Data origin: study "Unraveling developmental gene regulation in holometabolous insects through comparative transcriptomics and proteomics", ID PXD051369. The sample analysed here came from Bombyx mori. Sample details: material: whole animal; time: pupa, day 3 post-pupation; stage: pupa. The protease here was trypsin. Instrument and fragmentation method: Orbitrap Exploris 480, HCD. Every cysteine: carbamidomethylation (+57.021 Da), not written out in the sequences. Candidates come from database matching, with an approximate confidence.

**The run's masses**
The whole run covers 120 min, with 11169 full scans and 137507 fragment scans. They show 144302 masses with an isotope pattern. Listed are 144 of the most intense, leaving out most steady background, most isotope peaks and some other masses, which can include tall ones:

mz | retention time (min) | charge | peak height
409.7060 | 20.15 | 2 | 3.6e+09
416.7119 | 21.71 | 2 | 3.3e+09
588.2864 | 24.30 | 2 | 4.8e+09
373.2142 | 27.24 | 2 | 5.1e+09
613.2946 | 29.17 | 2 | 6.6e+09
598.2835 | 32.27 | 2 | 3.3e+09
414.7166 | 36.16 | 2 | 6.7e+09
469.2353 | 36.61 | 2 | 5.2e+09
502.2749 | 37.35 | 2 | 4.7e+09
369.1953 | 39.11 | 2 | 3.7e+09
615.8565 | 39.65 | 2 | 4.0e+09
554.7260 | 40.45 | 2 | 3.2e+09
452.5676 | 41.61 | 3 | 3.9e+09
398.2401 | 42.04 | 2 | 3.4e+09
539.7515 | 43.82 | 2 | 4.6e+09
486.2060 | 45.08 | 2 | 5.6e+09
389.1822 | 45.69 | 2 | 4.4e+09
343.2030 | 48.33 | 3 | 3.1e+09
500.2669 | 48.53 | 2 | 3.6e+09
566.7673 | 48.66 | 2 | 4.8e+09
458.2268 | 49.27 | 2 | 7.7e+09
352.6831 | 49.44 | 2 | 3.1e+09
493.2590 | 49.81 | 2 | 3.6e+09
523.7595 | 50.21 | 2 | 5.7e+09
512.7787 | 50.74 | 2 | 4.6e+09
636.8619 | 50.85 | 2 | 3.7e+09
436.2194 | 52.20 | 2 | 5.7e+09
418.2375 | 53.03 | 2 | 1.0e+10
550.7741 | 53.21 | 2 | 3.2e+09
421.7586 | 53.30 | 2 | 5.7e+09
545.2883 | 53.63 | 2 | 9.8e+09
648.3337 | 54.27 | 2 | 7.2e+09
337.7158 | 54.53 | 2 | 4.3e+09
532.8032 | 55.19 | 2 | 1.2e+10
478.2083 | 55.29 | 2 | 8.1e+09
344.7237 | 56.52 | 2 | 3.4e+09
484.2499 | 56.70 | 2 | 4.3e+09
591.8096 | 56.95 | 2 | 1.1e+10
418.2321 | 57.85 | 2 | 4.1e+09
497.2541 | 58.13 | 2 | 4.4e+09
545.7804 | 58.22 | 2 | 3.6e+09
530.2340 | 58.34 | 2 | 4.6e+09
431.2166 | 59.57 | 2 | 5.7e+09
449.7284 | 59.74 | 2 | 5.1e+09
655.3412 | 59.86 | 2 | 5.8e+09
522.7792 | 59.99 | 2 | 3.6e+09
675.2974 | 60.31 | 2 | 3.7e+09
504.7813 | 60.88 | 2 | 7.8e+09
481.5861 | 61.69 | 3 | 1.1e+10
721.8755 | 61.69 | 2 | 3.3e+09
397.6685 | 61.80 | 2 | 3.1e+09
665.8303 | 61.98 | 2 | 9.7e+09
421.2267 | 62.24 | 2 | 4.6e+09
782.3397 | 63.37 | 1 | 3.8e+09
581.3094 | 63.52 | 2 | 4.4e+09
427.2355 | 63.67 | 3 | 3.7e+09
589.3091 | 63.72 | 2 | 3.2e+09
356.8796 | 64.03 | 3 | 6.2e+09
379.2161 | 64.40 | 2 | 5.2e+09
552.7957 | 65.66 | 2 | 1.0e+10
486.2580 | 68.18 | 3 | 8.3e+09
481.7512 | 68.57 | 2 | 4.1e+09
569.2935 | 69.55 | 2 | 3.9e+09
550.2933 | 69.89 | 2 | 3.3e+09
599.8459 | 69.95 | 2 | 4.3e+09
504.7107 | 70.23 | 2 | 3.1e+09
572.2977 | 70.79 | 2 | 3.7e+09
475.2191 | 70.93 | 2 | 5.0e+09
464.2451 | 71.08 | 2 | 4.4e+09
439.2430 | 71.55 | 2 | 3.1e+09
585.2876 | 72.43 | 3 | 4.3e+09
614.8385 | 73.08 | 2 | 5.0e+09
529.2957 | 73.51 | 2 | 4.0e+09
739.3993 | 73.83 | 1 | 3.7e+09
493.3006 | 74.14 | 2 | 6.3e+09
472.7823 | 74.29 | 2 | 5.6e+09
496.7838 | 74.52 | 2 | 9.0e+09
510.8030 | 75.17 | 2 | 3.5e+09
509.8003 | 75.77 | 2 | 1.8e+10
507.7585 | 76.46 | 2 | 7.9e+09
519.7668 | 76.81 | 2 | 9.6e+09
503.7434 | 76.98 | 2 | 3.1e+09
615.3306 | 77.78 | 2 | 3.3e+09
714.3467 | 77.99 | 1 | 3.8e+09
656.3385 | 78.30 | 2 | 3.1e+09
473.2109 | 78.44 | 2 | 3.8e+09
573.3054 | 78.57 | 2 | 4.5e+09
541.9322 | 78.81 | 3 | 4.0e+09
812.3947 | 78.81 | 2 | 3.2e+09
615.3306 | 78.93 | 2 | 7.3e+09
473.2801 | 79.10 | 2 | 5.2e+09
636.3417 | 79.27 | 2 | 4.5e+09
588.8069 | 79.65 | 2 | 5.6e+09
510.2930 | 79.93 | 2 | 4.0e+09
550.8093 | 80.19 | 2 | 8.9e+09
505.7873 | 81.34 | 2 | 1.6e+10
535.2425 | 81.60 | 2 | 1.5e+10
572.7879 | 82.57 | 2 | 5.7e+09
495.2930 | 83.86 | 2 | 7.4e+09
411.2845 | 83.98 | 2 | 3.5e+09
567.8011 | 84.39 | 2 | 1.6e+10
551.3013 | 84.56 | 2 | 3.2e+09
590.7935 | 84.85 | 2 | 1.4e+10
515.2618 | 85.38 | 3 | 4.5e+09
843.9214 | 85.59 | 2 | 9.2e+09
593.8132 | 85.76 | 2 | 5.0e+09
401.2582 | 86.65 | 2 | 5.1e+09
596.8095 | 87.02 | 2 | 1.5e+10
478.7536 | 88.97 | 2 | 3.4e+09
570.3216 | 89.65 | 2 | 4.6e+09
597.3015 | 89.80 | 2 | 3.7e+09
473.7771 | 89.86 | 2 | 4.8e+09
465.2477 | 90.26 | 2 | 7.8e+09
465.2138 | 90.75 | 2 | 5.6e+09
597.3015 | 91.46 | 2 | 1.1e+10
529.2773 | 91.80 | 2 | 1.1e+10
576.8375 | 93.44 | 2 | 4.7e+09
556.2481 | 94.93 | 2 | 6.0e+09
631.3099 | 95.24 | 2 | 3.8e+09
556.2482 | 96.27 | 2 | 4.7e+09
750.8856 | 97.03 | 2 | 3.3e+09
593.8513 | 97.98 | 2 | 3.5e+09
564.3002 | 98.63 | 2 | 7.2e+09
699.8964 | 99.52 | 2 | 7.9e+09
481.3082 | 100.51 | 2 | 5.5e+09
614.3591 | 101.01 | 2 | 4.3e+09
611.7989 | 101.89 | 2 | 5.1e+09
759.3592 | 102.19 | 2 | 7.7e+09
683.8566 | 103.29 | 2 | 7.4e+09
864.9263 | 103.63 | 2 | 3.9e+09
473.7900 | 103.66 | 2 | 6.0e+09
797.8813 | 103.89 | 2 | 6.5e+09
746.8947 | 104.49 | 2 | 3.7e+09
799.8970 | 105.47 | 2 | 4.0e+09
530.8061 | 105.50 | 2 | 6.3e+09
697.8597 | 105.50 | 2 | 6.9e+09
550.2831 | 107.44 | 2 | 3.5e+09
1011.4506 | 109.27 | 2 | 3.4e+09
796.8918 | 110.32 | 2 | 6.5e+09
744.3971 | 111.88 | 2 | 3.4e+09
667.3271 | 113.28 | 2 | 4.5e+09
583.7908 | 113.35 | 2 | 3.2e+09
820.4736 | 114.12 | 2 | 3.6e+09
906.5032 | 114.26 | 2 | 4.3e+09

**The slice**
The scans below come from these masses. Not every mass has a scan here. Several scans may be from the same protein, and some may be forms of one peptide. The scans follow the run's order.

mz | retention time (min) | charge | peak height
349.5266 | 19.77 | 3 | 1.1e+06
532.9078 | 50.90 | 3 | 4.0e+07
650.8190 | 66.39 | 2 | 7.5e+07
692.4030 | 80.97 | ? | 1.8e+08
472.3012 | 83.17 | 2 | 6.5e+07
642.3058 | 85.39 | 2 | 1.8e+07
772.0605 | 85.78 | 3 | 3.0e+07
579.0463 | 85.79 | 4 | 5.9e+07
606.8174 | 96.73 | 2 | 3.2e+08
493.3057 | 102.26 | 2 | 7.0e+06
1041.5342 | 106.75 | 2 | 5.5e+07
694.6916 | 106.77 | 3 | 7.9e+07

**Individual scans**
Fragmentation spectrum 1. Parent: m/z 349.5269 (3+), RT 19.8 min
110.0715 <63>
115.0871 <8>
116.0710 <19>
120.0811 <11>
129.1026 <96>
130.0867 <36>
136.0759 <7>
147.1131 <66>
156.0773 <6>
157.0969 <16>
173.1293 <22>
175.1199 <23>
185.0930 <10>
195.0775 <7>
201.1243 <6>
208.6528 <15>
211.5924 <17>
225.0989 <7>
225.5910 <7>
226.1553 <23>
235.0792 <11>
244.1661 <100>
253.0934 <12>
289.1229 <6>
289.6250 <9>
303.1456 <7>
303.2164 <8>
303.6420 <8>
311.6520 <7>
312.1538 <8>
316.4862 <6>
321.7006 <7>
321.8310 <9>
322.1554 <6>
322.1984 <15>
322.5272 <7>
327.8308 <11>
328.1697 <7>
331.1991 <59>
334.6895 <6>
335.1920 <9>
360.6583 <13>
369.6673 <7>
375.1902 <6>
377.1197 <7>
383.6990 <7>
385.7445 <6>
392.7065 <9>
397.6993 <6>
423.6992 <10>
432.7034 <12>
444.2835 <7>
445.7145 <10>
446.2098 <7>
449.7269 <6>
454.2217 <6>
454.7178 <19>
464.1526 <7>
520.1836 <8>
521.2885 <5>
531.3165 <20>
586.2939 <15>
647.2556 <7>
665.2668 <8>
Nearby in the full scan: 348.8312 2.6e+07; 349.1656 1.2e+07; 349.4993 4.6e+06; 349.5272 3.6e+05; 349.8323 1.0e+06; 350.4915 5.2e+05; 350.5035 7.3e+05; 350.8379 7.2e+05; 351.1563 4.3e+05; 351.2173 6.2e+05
Annotated peaks:
y1 +R	175.1199
y2 +K	303.2164
y3²⁺ +L	208.6528
y5²⁺ +PE	321.7006
y6²⁺ +K	385.7445
Proposed peptide: EM[Oxidation]KPELKR
Confidence: probable

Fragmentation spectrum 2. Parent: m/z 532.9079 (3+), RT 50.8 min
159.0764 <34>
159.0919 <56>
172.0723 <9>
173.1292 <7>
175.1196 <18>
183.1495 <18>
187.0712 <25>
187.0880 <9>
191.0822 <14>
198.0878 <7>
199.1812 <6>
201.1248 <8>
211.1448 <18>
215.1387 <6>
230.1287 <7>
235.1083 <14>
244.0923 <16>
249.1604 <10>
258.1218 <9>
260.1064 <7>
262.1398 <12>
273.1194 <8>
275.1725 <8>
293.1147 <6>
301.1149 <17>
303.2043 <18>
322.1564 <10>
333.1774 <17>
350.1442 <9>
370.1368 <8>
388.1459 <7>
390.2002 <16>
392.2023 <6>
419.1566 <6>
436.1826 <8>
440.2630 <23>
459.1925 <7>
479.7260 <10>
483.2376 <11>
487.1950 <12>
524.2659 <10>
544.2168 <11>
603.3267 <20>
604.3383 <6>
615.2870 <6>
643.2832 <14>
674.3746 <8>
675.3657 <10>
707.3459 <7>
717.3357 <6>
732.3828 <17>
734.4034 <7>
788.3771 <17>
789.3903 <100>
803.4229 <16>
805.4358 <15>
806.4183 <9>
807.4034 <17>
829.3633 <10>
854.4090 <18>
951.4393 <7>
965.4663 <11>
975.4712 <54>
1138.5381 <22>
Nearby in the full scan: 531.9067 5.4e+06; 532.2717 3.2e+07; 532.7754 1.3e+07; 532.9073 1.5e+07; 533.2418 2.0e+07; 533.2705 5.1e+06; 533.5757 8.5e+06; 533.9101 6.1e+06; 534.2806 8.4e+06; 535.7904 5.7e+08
Annotated peaks:
y3 +GVK	303.2043
y4 +H	440.2630
y5 +Y	603.3267
y7 +GE	789.3903
y8 +W	975.4712
y9 +Y	1138.5381
b2 +AS	159.0764
b4 +GG	273.1194
y8-NH3²⁺	479.7260
b3-H2O	198.0878
int GGG	172.0723
int GGE	244.0923
int GGGE	301.1149
int GEYH	487.1950
W immonium	159.0919
Proposed peptide: ASGGGEYWGEYHGVK
Confidence: secure

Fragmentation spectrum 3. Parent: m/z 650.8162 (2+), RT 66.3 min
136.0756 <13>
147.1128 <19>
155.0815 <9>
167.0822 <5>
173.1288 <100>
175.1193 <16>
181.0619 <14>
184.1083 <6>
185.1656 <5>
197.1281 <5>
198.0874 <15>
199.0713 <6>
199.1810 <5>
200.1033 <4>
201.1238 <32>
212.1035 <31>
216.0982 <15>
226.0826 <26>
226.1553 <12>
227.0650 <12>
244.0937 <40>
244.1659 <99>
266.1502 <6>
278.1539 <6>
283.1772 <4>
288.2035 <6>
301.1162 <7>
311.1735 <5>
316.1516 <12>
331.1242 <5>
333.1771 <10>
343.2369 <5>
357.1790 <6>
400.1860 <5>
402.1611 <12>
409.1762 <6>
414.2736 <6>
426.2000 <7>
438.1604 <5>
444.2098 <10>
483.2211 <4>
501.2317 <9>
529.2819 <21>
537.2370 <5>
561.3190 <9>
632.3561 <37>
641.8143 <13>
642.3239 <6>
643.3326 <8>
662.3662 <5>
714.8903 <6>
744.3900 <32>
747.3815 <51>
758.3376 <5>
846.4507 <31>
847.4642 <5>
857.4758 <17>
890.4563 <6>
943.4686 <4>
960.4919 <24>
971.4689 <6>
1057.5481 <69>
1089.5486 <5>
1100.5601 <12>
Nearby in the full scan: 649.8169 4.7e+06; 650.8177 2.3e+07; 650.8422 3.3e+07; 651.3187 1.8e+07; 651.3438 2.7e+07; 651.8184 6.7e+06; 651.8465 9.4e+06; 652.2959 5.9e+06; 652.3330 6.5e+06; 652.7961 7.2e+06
Annotated peaks:
y1 +R	175.1193
y2 +L	288.2035
y4 +CL	561.3190
y5 +A	632.3561
y6 +D	747.3815
y7 +V	846.4507
y8 +N	960.4919
y9 +P	1057.5481
y9²⁺	529.2819
b2 +QD	244.0937
y8-NH3	943.4686
b2-H2O	226.0826
b2-NH3	227.0650
b4-NH3	438.1604
b5-NH3	537.2370
a2	216.0982
precursor-H2O²⁺	641.8143
int PNV	311.1735
int NVDA	400.1860
int DPNV	426.2000
Proposed peptide: QDPNVDACLLR
Confidence: probable

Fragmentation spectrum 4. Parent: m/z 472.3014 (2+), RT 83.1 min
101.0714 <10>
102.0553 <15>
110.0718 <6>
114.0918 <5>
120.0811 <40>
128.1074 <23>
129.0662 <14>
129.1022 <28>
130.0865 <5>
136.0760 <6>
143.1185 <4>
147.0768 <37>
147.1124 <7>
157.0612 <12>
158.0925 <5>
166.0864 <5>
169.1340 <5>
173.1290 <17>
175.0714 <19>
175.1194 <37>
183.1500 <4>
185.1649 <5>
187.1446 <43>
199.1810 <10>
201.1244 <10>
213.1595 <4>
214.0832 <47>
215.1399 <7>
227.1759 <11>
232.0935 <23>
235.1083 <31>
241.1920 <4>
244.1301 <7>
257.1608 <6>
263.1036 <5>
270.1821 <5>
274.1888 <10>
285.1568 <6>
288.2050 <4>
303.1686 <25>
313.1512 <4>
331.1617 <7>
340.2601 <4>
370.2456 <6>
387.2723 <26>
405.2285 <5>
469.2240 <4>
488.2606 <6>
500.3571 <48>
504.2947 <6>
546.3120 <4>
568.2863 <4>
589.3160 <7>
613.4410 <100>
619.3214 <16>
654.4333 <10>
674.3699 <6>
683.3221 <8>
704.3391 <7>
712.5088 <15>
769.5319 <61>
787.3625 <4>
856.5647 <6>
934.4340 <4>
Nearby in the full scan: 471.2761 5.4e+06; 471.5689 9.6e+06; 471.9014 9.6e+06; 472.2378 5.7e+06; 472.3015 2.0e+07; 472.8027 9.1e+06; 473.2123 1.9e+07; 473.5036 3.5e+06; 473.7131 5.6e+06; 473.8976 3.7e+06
Annotated peaks:
y1 +R	175.1194
y2 +V	274.1888
y3 +L	387.2723
y4 +L	500.3571
y5 +L	613.4410
y6 +V	712.5088
y7 +G	769.5319
y8 +S	856.5647
b2 +SS	175.0714
b3 +G	232.0935
b4 +V	331.1617
y1-NH3	158.0925
y2-NH3	257.1608
y3-NH3	370.2456
b2-H2O	157.0612
b3-H2O	214.0832
b4-H2O	313.1512
a2	147.0768
a4	303.1686
int VL-CO	185.1649
int LL-CO	199.1810
int VL	213.1595
int LL	227.1759
int SGV	244.1301
int GVL	270.1821
int LLL	340.2601
Proposed peptide: SSGVLLLVR
Confidence: secure

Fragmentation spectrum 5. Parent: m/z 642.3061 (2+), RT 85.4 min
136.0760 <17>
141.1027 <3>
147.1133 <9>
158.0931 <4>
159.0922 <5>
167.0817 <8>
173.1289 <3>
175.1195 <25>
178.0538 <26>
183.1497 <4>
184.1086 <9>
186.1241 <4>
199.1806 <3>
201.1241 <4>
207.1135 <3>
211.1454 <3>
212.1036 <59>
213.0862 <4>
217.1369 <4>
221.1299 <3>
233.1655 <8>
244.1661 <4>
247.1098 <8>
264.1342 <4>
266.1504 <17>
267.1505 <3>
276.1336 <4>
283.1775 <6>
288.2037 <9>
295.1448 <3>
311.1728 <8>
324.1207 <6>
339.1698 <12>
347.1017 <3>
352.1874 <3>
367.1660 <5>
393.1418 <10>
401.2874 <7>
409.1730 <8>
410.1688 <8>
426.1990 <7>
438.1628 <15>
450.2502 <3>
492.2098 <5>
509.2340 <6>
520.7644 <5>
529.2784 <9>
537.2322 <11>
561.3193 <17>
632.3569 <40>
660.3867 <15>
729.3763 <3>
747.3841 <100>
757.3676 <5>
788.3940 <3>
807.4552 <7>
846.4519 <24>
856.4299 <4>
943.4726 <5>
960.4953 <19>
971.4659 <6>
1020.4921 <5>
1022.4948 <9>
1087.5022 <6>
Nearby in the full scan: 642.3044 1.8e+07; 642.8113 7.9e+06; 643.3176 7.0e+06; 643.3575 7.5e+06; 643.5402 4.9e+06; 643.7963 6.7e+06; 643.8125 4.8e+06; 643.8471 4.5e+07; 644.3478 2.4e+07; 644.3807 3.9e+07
Against scan 3, this peptide measures about 17.02 Da lighter. Shared peaks include scan 3's y1, y2, y4, y5, y6, y7, y8 and y9²⁺.
Annotated peaks:
y1 +R	175.1195
y2 +L	288.2037
y3 +L	401.2874
y4 +C	561.3193
y5 +A	632.3569
y6 +D	747.3841
y7 +V	846.4519
y8 +N	960.4953
y9²⁺ +P	529.2784
b3 +[Gln->pyro-Glu]-QDP	324.1207
b4 +N	438.1628
b5 +V	537.2322
y1-NH3	158.0931
y6-H2O	729.3763
y8-NH3	943.4726
y9-NH3²⁺	520.7644
a4	410.1688
a5	509.2340
int PN-CO	184.1086
int PN	212.1036
int DP	213.0862
int PNV	311.1728
int DAC	347.1017
int DPNV	426.1990
Proposed peptide: [Gln->pyro-Glu]-QDPNVDACLLR
Confidence: secure

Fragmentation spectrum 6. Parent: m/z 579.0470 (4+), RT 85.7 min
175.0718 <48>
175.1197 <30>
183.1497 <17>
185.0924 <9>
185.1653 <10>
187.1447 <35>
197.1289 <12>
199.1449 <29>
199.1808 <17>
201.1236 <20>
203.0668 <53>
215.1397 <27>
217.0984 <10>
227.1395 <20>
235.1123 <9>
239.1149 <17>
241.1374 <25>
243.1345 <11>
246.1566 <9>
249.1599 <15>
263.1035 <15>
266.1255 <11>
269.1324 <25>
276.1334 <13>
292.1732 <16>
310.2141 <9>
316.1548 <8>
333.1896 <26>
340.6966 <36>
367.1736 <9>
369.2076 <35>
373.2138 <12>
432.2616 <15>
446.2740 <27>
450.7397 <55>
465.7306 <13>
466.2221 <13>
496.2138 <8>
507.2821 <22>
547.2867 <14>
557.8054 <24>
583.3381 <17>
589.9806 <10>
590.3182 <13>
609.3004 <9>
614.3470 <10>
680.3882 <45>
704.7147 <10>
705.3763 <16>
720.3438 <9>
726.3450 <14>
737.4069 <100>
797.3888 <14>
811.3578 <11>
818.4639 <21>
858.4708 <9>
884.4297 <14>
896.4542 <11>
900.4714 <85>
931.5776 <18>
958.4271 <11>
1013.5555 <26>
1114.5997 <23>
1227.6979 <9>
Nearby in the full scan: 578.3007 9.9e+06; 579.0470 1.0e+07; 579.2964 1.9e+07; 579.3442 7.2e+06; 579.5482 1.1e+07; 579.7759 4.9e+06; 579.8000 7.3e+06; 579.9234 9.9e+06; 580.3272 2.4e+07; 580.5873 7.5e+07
Annotated peaks:
y1 +R	175.1197
y2 +A	246.1566
y3 +S	333.1896
y4 +I	446.2740
y5 +H	583.3381
y5²⁺	292.1732
y6 +P	680.3882
y6²⁺	340.6966
y7 +G	737.4069
y7²⁺	369.2076
y8 +Y	900.4714
y8²⁺	450.7397
y9 +L	1013.5555
y9²⁺	507.2821
y10 +T	1114.5997
y10²⁺	557.8054
y11 +L	1227.6979
y11²⁺	614.3470
y15³⁺	589.9806
b2 +SD	203.0668
b3 +L	316.1548
b7	811.3578
b8 +F	958.4271
a2	175.0718
int LT-CO	187.1447
int LT-H2O	197.1289
int IS	201.1236
int LT	215.1397
int TH	239.1149
int LE	243.1345
int HQ	266.1255
int QF	276.1334
int THQ	367.1736
int ETHQ	496.2138
y15³⁺ isotope	590.3182
Proposed peptide: SDLETHQFQLTLYGPHISAR
Confidence: secure

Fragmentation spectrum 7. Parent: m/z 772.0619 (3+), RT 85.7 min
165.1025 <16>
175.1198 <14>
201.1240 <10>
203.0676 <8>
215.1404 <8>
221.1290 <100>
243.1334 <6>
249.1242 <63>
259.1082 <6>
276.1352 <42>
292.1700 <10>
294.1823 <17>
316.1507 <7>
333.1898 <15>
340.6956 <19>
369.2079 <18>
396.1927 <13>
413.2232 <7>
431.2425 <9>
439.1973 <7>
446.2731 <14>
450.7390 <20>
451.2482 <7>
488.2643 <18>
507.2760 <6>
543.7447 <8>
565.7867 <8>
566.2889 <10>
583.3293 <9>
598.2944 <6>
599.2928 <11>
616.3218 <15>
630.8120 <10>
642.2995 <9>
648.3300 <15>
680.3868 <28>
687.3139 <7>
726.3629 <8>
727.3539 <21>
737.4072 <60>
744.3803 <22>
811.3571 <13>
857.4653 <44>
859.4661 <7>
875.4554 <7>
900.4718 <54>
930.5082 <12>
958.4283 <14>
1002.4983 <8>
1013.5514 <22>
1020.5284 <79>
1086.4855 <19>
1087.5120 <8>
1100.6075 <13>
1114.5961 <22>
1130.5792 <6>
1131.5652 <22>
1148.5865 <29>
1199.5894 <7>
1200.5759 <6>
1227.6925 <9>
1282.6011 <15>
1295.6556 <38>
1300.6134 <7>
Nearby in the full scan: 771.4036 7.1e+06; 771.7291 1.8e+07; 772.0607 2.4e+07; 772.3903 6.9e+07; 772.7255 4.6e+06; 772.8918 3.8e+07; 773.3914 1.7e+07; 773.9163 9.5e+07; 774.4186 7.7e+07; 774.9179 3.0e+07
Annotated peaks:
y1 +R	175.1198
y3 +SA	333.1898
y4 +I	446.2731
y5 +H	583.3293
y5²⁺	292.1700
y6 +P	680.3868
y6²⁺	340.6956
y7 +G	737.4072
y7²⁺	369.2079
y8 +Y	900.4718
y8²⁺	450.7390
y9 +L	1013.5514
y9²⁺	507.2760
y10 +T	1114.5961
y11 +L	1227.6925
b2 +SD	203.0676
b3 +L	316.1507
b7	811.3571
b8 +F	958.4283
b9 +Q	1086.4855
b9²⁺	543.7447
b10 +L	1199.5894
b11 +T	1300.6134
y15-H2O²⁺	875.4554
b11-H2O	1282.6011
b11-NH3²⁺	642.2995
Proposed peptide: SDLETHQFQLTLYGPHISAR isolated at M+1
Confidence: secure

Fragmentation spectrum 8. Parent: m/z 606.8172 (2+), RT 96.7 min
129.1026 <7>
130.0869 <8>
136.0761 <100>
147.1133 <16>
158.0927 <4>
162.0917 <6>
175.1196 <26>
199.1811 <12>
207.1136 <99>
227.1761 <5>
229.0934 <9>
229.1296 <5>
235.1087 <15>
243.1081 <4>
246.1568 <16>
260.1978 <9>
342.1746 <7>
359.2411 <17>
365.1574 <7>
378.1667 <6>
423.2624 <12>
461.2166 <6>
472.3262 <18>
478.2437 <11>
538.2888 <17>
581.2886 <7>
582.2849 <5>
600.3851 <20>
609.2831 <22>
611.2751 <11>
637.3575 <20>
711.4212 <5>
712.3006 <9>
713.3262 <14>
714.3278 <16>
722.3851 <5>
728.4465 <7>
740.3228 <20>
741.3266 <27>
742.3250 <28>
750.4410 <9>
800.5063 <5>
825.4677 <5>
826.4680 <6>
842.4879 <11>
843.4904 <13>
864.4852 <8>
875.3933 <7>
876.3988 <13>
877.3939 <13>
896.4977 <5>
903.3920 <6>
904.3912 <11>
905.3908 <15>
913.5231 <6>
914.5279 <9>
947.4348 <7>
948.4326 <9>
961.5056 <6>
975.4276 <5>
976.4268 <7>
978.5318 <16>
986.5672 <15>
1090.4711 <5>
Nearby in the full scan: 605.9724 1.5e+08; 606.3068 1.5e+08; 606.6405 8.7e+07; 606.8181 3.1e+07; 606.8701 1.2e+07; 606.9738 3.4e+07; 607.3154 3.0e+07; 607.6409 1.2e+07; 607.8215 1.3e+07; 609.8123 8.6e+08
Annotated peaks:
y1 +K	147.1133
y2 +L	260.1978
y3 +Y	423.2624
y4 +D	538.2888
y5 +V	637.3575
y6 +L	750.4410
y7 +N	864.4852
y8 +N	978.5318
b2 +SF	235.1087
y1-H2O	129.1026
y1-NH3	130.0869
y8-NH3	961.5056
a2	207.1136
int VDY	378.1667
Y immonium	136.0761
Proposed peptide: SFNNLVDYLK
Confidence: secure

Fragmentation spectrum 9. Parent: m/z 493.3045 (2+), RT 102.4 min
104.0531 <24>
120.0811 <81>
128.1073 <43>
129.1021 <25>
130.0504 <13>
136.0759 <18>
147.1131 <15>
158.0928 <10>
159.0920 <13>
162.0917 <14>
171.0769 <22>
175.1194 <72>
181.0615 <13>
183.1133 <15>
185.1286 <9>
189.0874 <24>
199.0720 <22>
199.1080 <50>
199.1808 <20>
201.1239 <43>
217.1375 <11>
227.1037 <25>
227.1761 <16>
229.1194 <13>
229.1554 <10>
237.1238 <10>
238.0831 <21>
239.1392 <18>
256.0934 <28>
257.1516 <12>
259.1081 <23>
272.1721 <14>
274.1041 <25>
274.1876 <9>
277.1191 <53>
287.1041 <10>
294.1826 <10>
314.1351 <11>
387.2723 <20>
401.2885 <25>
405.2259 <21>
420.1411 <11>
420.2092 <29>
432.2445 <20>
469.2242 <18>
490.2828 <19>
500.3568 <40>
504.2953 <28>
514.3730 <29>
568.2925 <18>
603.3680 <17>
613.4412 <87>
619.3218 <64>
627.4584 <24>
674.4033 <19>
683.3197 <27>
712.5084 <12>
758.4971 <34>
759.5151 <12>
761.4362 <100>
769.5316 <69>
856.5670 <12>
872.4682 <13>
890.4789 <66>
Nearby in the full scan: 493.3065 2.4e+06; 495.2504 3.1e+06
Compared with scan 4, this peptide measures about 42.01 Da heavier. Recurring here: that scan's y1, y2, y3, y4, y5, y6, y7 and y8. Moved by the same mass: that scan's b3 to 274.1041.
Annotated peaks:
y1 +R	175.1194
y2 +V	274.1876
y3 +L	387.2723
y4 +L	500.3568
y5 +L	613.4412
y6 +V	712.5084
y7 +G	769.5316
y8 +S	856.5670
b1 +[Acetyl]-S	130.0504
b3 +SG	274.1041
y1-NH3	158.0928
b2-H2O	199.0720
b3-H2O	256.0934
a2	189.0874
Proposed peptide: [Acetyl]-SSGVLLLVR
Confidence: probable

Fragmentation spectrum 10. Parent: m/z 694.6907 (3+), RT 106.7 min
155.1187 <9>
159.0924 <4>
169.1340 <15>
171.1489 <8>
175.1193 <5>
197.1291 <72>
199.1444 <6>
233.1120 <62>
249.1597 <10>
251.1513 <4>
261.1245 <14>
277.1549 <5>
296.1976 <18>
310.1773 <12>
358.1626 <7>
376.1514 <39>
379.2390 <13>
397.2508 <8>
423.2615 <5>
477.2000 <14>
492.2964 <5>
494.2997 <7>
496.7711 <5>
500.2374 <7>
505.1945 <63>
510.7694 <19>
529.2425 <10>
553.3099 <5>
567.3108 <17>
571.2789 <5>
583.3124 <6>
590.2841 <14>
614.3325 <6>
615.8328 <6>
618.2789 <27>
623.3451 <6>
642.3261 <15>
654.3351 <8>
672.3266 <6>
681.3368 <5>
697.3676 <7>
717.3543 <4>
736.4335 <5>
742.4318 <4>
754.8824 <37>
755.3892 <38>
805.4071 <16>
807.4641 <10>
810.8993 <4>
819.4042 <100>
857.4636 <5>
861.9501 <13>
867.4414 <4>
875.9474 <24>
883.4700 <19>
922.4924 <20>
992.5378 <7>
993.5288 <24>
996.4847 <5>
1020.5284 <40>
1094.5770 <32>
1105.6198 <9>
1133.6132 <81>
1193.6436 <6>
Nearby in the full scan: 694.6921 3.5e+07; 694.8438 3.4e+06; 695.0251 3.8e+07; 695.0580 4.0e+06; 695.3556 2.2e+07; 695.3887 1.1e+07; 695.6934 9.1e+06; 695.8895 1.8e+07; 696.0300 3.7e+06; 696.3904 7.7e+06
Annotated peaks:
y2 +VD	233.1120
b2 +YL	277.1549
b4 +DH	529.2425
b5 +I	642.3261
b7 +LQ	883.4700
b8 +H	1020.5284
b8²⁺	510.7694
b9 +I	1133.6132
b9²⁺	567.3108
b10²⁺ +P	615.8328
b11²⁺ +Y	697.3676
b12²⁺ +D	754.8824
b13²⁺ +E	819.4042
b14²⁺ +L	875.9474
a2	249.1597
a5	614.3325
a8	992.5378
a9	1105.6198
int VV-CO	171.1489
int VV	199.1444
int HI	251.1513
int PY	261.1245
int DEL	358.1626
int PYD	376.1514
int HILQ	492.2964
int PYDE	505.1945
int PYDEL	618.2789
b12²⁺ isotope	755.3892
Proposed peptide: YLDHILQHIPYDELVVD
Confidence: secure

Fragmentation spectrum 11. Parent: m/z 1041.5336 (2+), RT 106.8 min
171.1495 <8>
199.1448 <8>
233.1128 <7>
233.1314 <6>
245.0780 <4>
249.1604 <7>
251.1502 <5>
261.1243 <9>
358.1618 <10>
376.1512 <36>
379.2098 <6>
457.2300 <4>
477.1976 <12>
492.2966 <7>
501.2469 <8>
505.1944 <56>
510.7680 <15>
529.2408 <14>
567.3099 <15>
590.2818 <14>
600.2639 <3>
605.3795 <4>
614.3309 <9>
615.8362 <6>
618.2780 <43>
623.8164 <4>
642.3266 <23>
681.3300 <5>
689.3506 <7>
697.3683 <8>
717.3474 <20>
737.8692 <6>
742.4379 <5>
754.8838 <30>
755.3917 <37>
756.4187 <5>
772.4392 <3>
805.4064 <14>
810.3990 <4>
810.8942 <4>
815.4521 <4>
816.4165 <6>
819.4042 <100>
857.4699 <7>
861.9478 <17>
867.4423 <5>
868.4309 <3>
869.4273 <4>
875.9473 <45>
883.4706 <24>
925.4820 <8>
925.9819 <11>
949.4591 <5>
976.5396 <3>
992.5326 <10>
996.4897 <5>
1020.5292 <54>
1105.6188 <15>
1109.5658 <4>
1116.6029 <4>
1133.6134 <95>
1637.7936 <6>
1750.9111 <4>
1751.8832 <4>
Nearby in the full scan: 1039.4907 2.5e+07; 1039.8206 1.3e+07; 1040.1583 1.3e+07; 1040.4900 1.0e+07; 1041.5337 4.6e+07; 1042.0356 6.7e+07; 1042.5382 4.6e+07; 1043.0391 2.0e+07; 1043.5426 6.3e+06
Same neutral mass as scan 10, in a different charge state and at about the same time. Shared peaks include that scan's b9, b9²⁺, b10²⁺, b11²⁺, b12²⁺, b13²⁺, b14²⁺ and y2.
Annotated peaks:
y2 +VD	233.1128
y8	949.4591
b4	529.2408
b5 +I	642.3266
b7 +LQ	883.4706
b8 +H	1020.5292
b8²⁺	510.7680
b9 +I	1133.6134
b9²⁺	567.3099
b10²⁺ +P	615.8362
b11²⁺ +Y	697.3683
b12²⁺ +D	754.8838
b13 +E	1637.7936
b13²⁺	819.4042
b14²⁺ +L	875.9473
b15²⁺ +V	925.4820
b13-H2O²⁺	810.3990
b13-NH3²⁺	810.8942
a2	249.1604
a4	501.2469
a5	614.3309
a8	992.5326
a9	1105.6188
int VV-CO	171.1495
int VV	199.1448
int PY-CO	233.1314
int DE	245.0780
int HI	251.1502
int PY	261.1243
int DEL	358.1618
int PYD	376.1512
int LQH	379.2098
int DELV	457.2300
int HILQ	492.2966
int PYDE	505.1944
int PYDEL	618.2780
int PYDELV	717.3474
b12²⁺ isotope	755.3917
b15²⁺ isotope	925.9819
Proposed peptide: YLDHILQHIPYDELVVD
Confidence: secure

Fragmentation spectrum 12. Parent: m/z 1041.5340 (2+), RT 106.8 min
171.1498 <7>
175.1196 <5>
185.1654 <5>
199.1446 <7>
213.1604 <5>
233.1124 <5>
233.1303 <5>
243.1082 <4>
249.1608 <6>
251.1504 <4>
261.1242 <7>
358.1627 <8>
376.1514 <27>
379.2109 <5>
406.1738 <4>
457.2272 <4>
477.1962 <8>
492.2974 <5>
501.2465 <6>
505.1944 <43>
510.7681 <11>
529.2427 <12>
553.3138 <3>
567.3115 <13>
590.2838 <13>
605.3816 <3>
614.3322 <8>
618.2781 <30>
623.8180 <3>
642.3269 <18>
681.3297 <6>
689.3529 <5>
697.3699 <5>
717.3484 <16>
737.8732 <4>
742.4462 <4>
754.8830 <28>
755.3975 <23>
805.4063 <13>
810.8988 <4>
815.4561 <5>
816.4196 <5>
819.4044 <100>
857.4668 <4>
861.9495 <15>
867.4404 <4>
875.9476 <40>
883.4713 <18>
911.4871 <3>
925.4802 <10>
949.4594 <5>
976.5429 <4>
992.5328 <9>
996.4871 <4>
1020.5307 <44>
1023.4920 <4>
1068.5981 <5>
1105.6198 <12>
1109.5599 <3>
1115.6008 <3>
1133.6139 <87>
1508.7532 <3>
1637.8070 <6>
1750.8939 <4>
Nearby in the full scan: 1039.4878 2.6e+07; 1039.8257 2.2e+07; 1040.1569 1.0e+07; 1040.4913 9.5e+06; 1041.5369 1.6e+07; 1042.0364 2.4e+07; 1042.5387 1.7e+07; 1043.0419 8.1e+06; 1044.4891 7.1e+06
Same precursor as scan 11 and at about the same time. The peaks in common include that scan's b11²⁺, b12²⁺, b13, b13²⁺, b14²⁺, b15²⁺, y2 and y8.
Annotated peaks:
y2 +VD	233.1124
y8	949.4594
b4	529.2427
b5 +I	642.3269
b7 +LQ	883.4713
b8 +H	1020.5307
b8²⁺	510.7681
b9 +I	1133.6139
b9²⁺	567.3115
b11²⁺ +PY	697.3699
b12 +D	1508.7532
b12²⁺	754.8830
b13 +E	1637.8070
b13²⁺	819.4044
b14 +L	1750.8939
b14²⁺	875.9476
b15²⁺ +V	925.4802
b9-H2O	1115.6008
b13-NH3²⁺	810.8988
b14-NH3²⁺	867.4404
a2	249.1608
a4	501.2465
a5	614.3322
a8	992.5328
a9	1105.6198
int VV-CO	171.1498
int LV-CO	185.1654
int VV	199.1446
int LV	213.1604
int PY-CO	233.1303
int HI	251.1504
int PY	261.1242
int DEL	358.1627
int PYD	376.1514
int LQH	379.2109
int HILQ	492.2974
int PYDE	505.1944
int PYDEL	618.2781
int PYDELV	717.3484
Proposed peptide: YLDHILQHIPYDELVVD
Confidence: secure

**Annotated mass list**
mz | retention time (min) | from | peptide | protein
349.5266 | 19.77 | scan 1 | EM[Oxidation]KPELKR | Juvenile hormone binding protein (Q402D5)
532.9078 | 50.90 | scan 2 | ASGGGEYWGEYHGVK | Juvenile hormone binding protein (Q402D5)
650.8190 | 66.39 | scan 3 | QDPNVDACLLR | Juvenile hormone binding protein (Q402D5)
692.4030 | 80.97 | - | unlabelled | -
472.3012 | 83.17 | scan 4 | SSGVLLLVR | Juvenile hormone binding protein (Q402D5)
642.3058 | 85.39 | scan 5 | [Gln->pyro-Glu]-QDPNVDACLLR | Juvenile hormone binding protein (Q402D5)
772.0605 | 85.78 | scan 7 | SDLETHQFQLTLYGPHISAR isolated at M+1 | Juvenile hormone binding protein (Q402D5)
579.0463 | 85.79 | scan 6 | SDLETHQFQLTLYGPHISAR | Juvenile hormone binding protein (Q402D5)
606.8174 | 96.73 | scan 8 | SFNNLVDYLK | Juvenile hormone binding protein (Q402D5)
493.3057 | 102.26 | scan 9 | [Acetyl]-SSGVLLLVR | Juvenile hormone binding protein (Q402D5)
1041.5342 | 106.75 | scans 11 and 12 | YLDHILQHIPYDELVVD | Juvenile hormone binding protein (Q402D5)
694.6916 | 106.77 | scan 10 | YLDHILQHIPYDELVVD | Juvenile hormone binding protein (Q402D5)

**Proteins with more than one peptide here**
- Scans 1, 2, 3, 4, 5, 6, 7, 8, 9, 10, 11 and 12: 7 peptides of Juvenile hormone binding protein (brP1649, Q402D5). These scans cover residues 30-50, 102-121, 126-149, 213-220 and 229-245 of its 245 residues.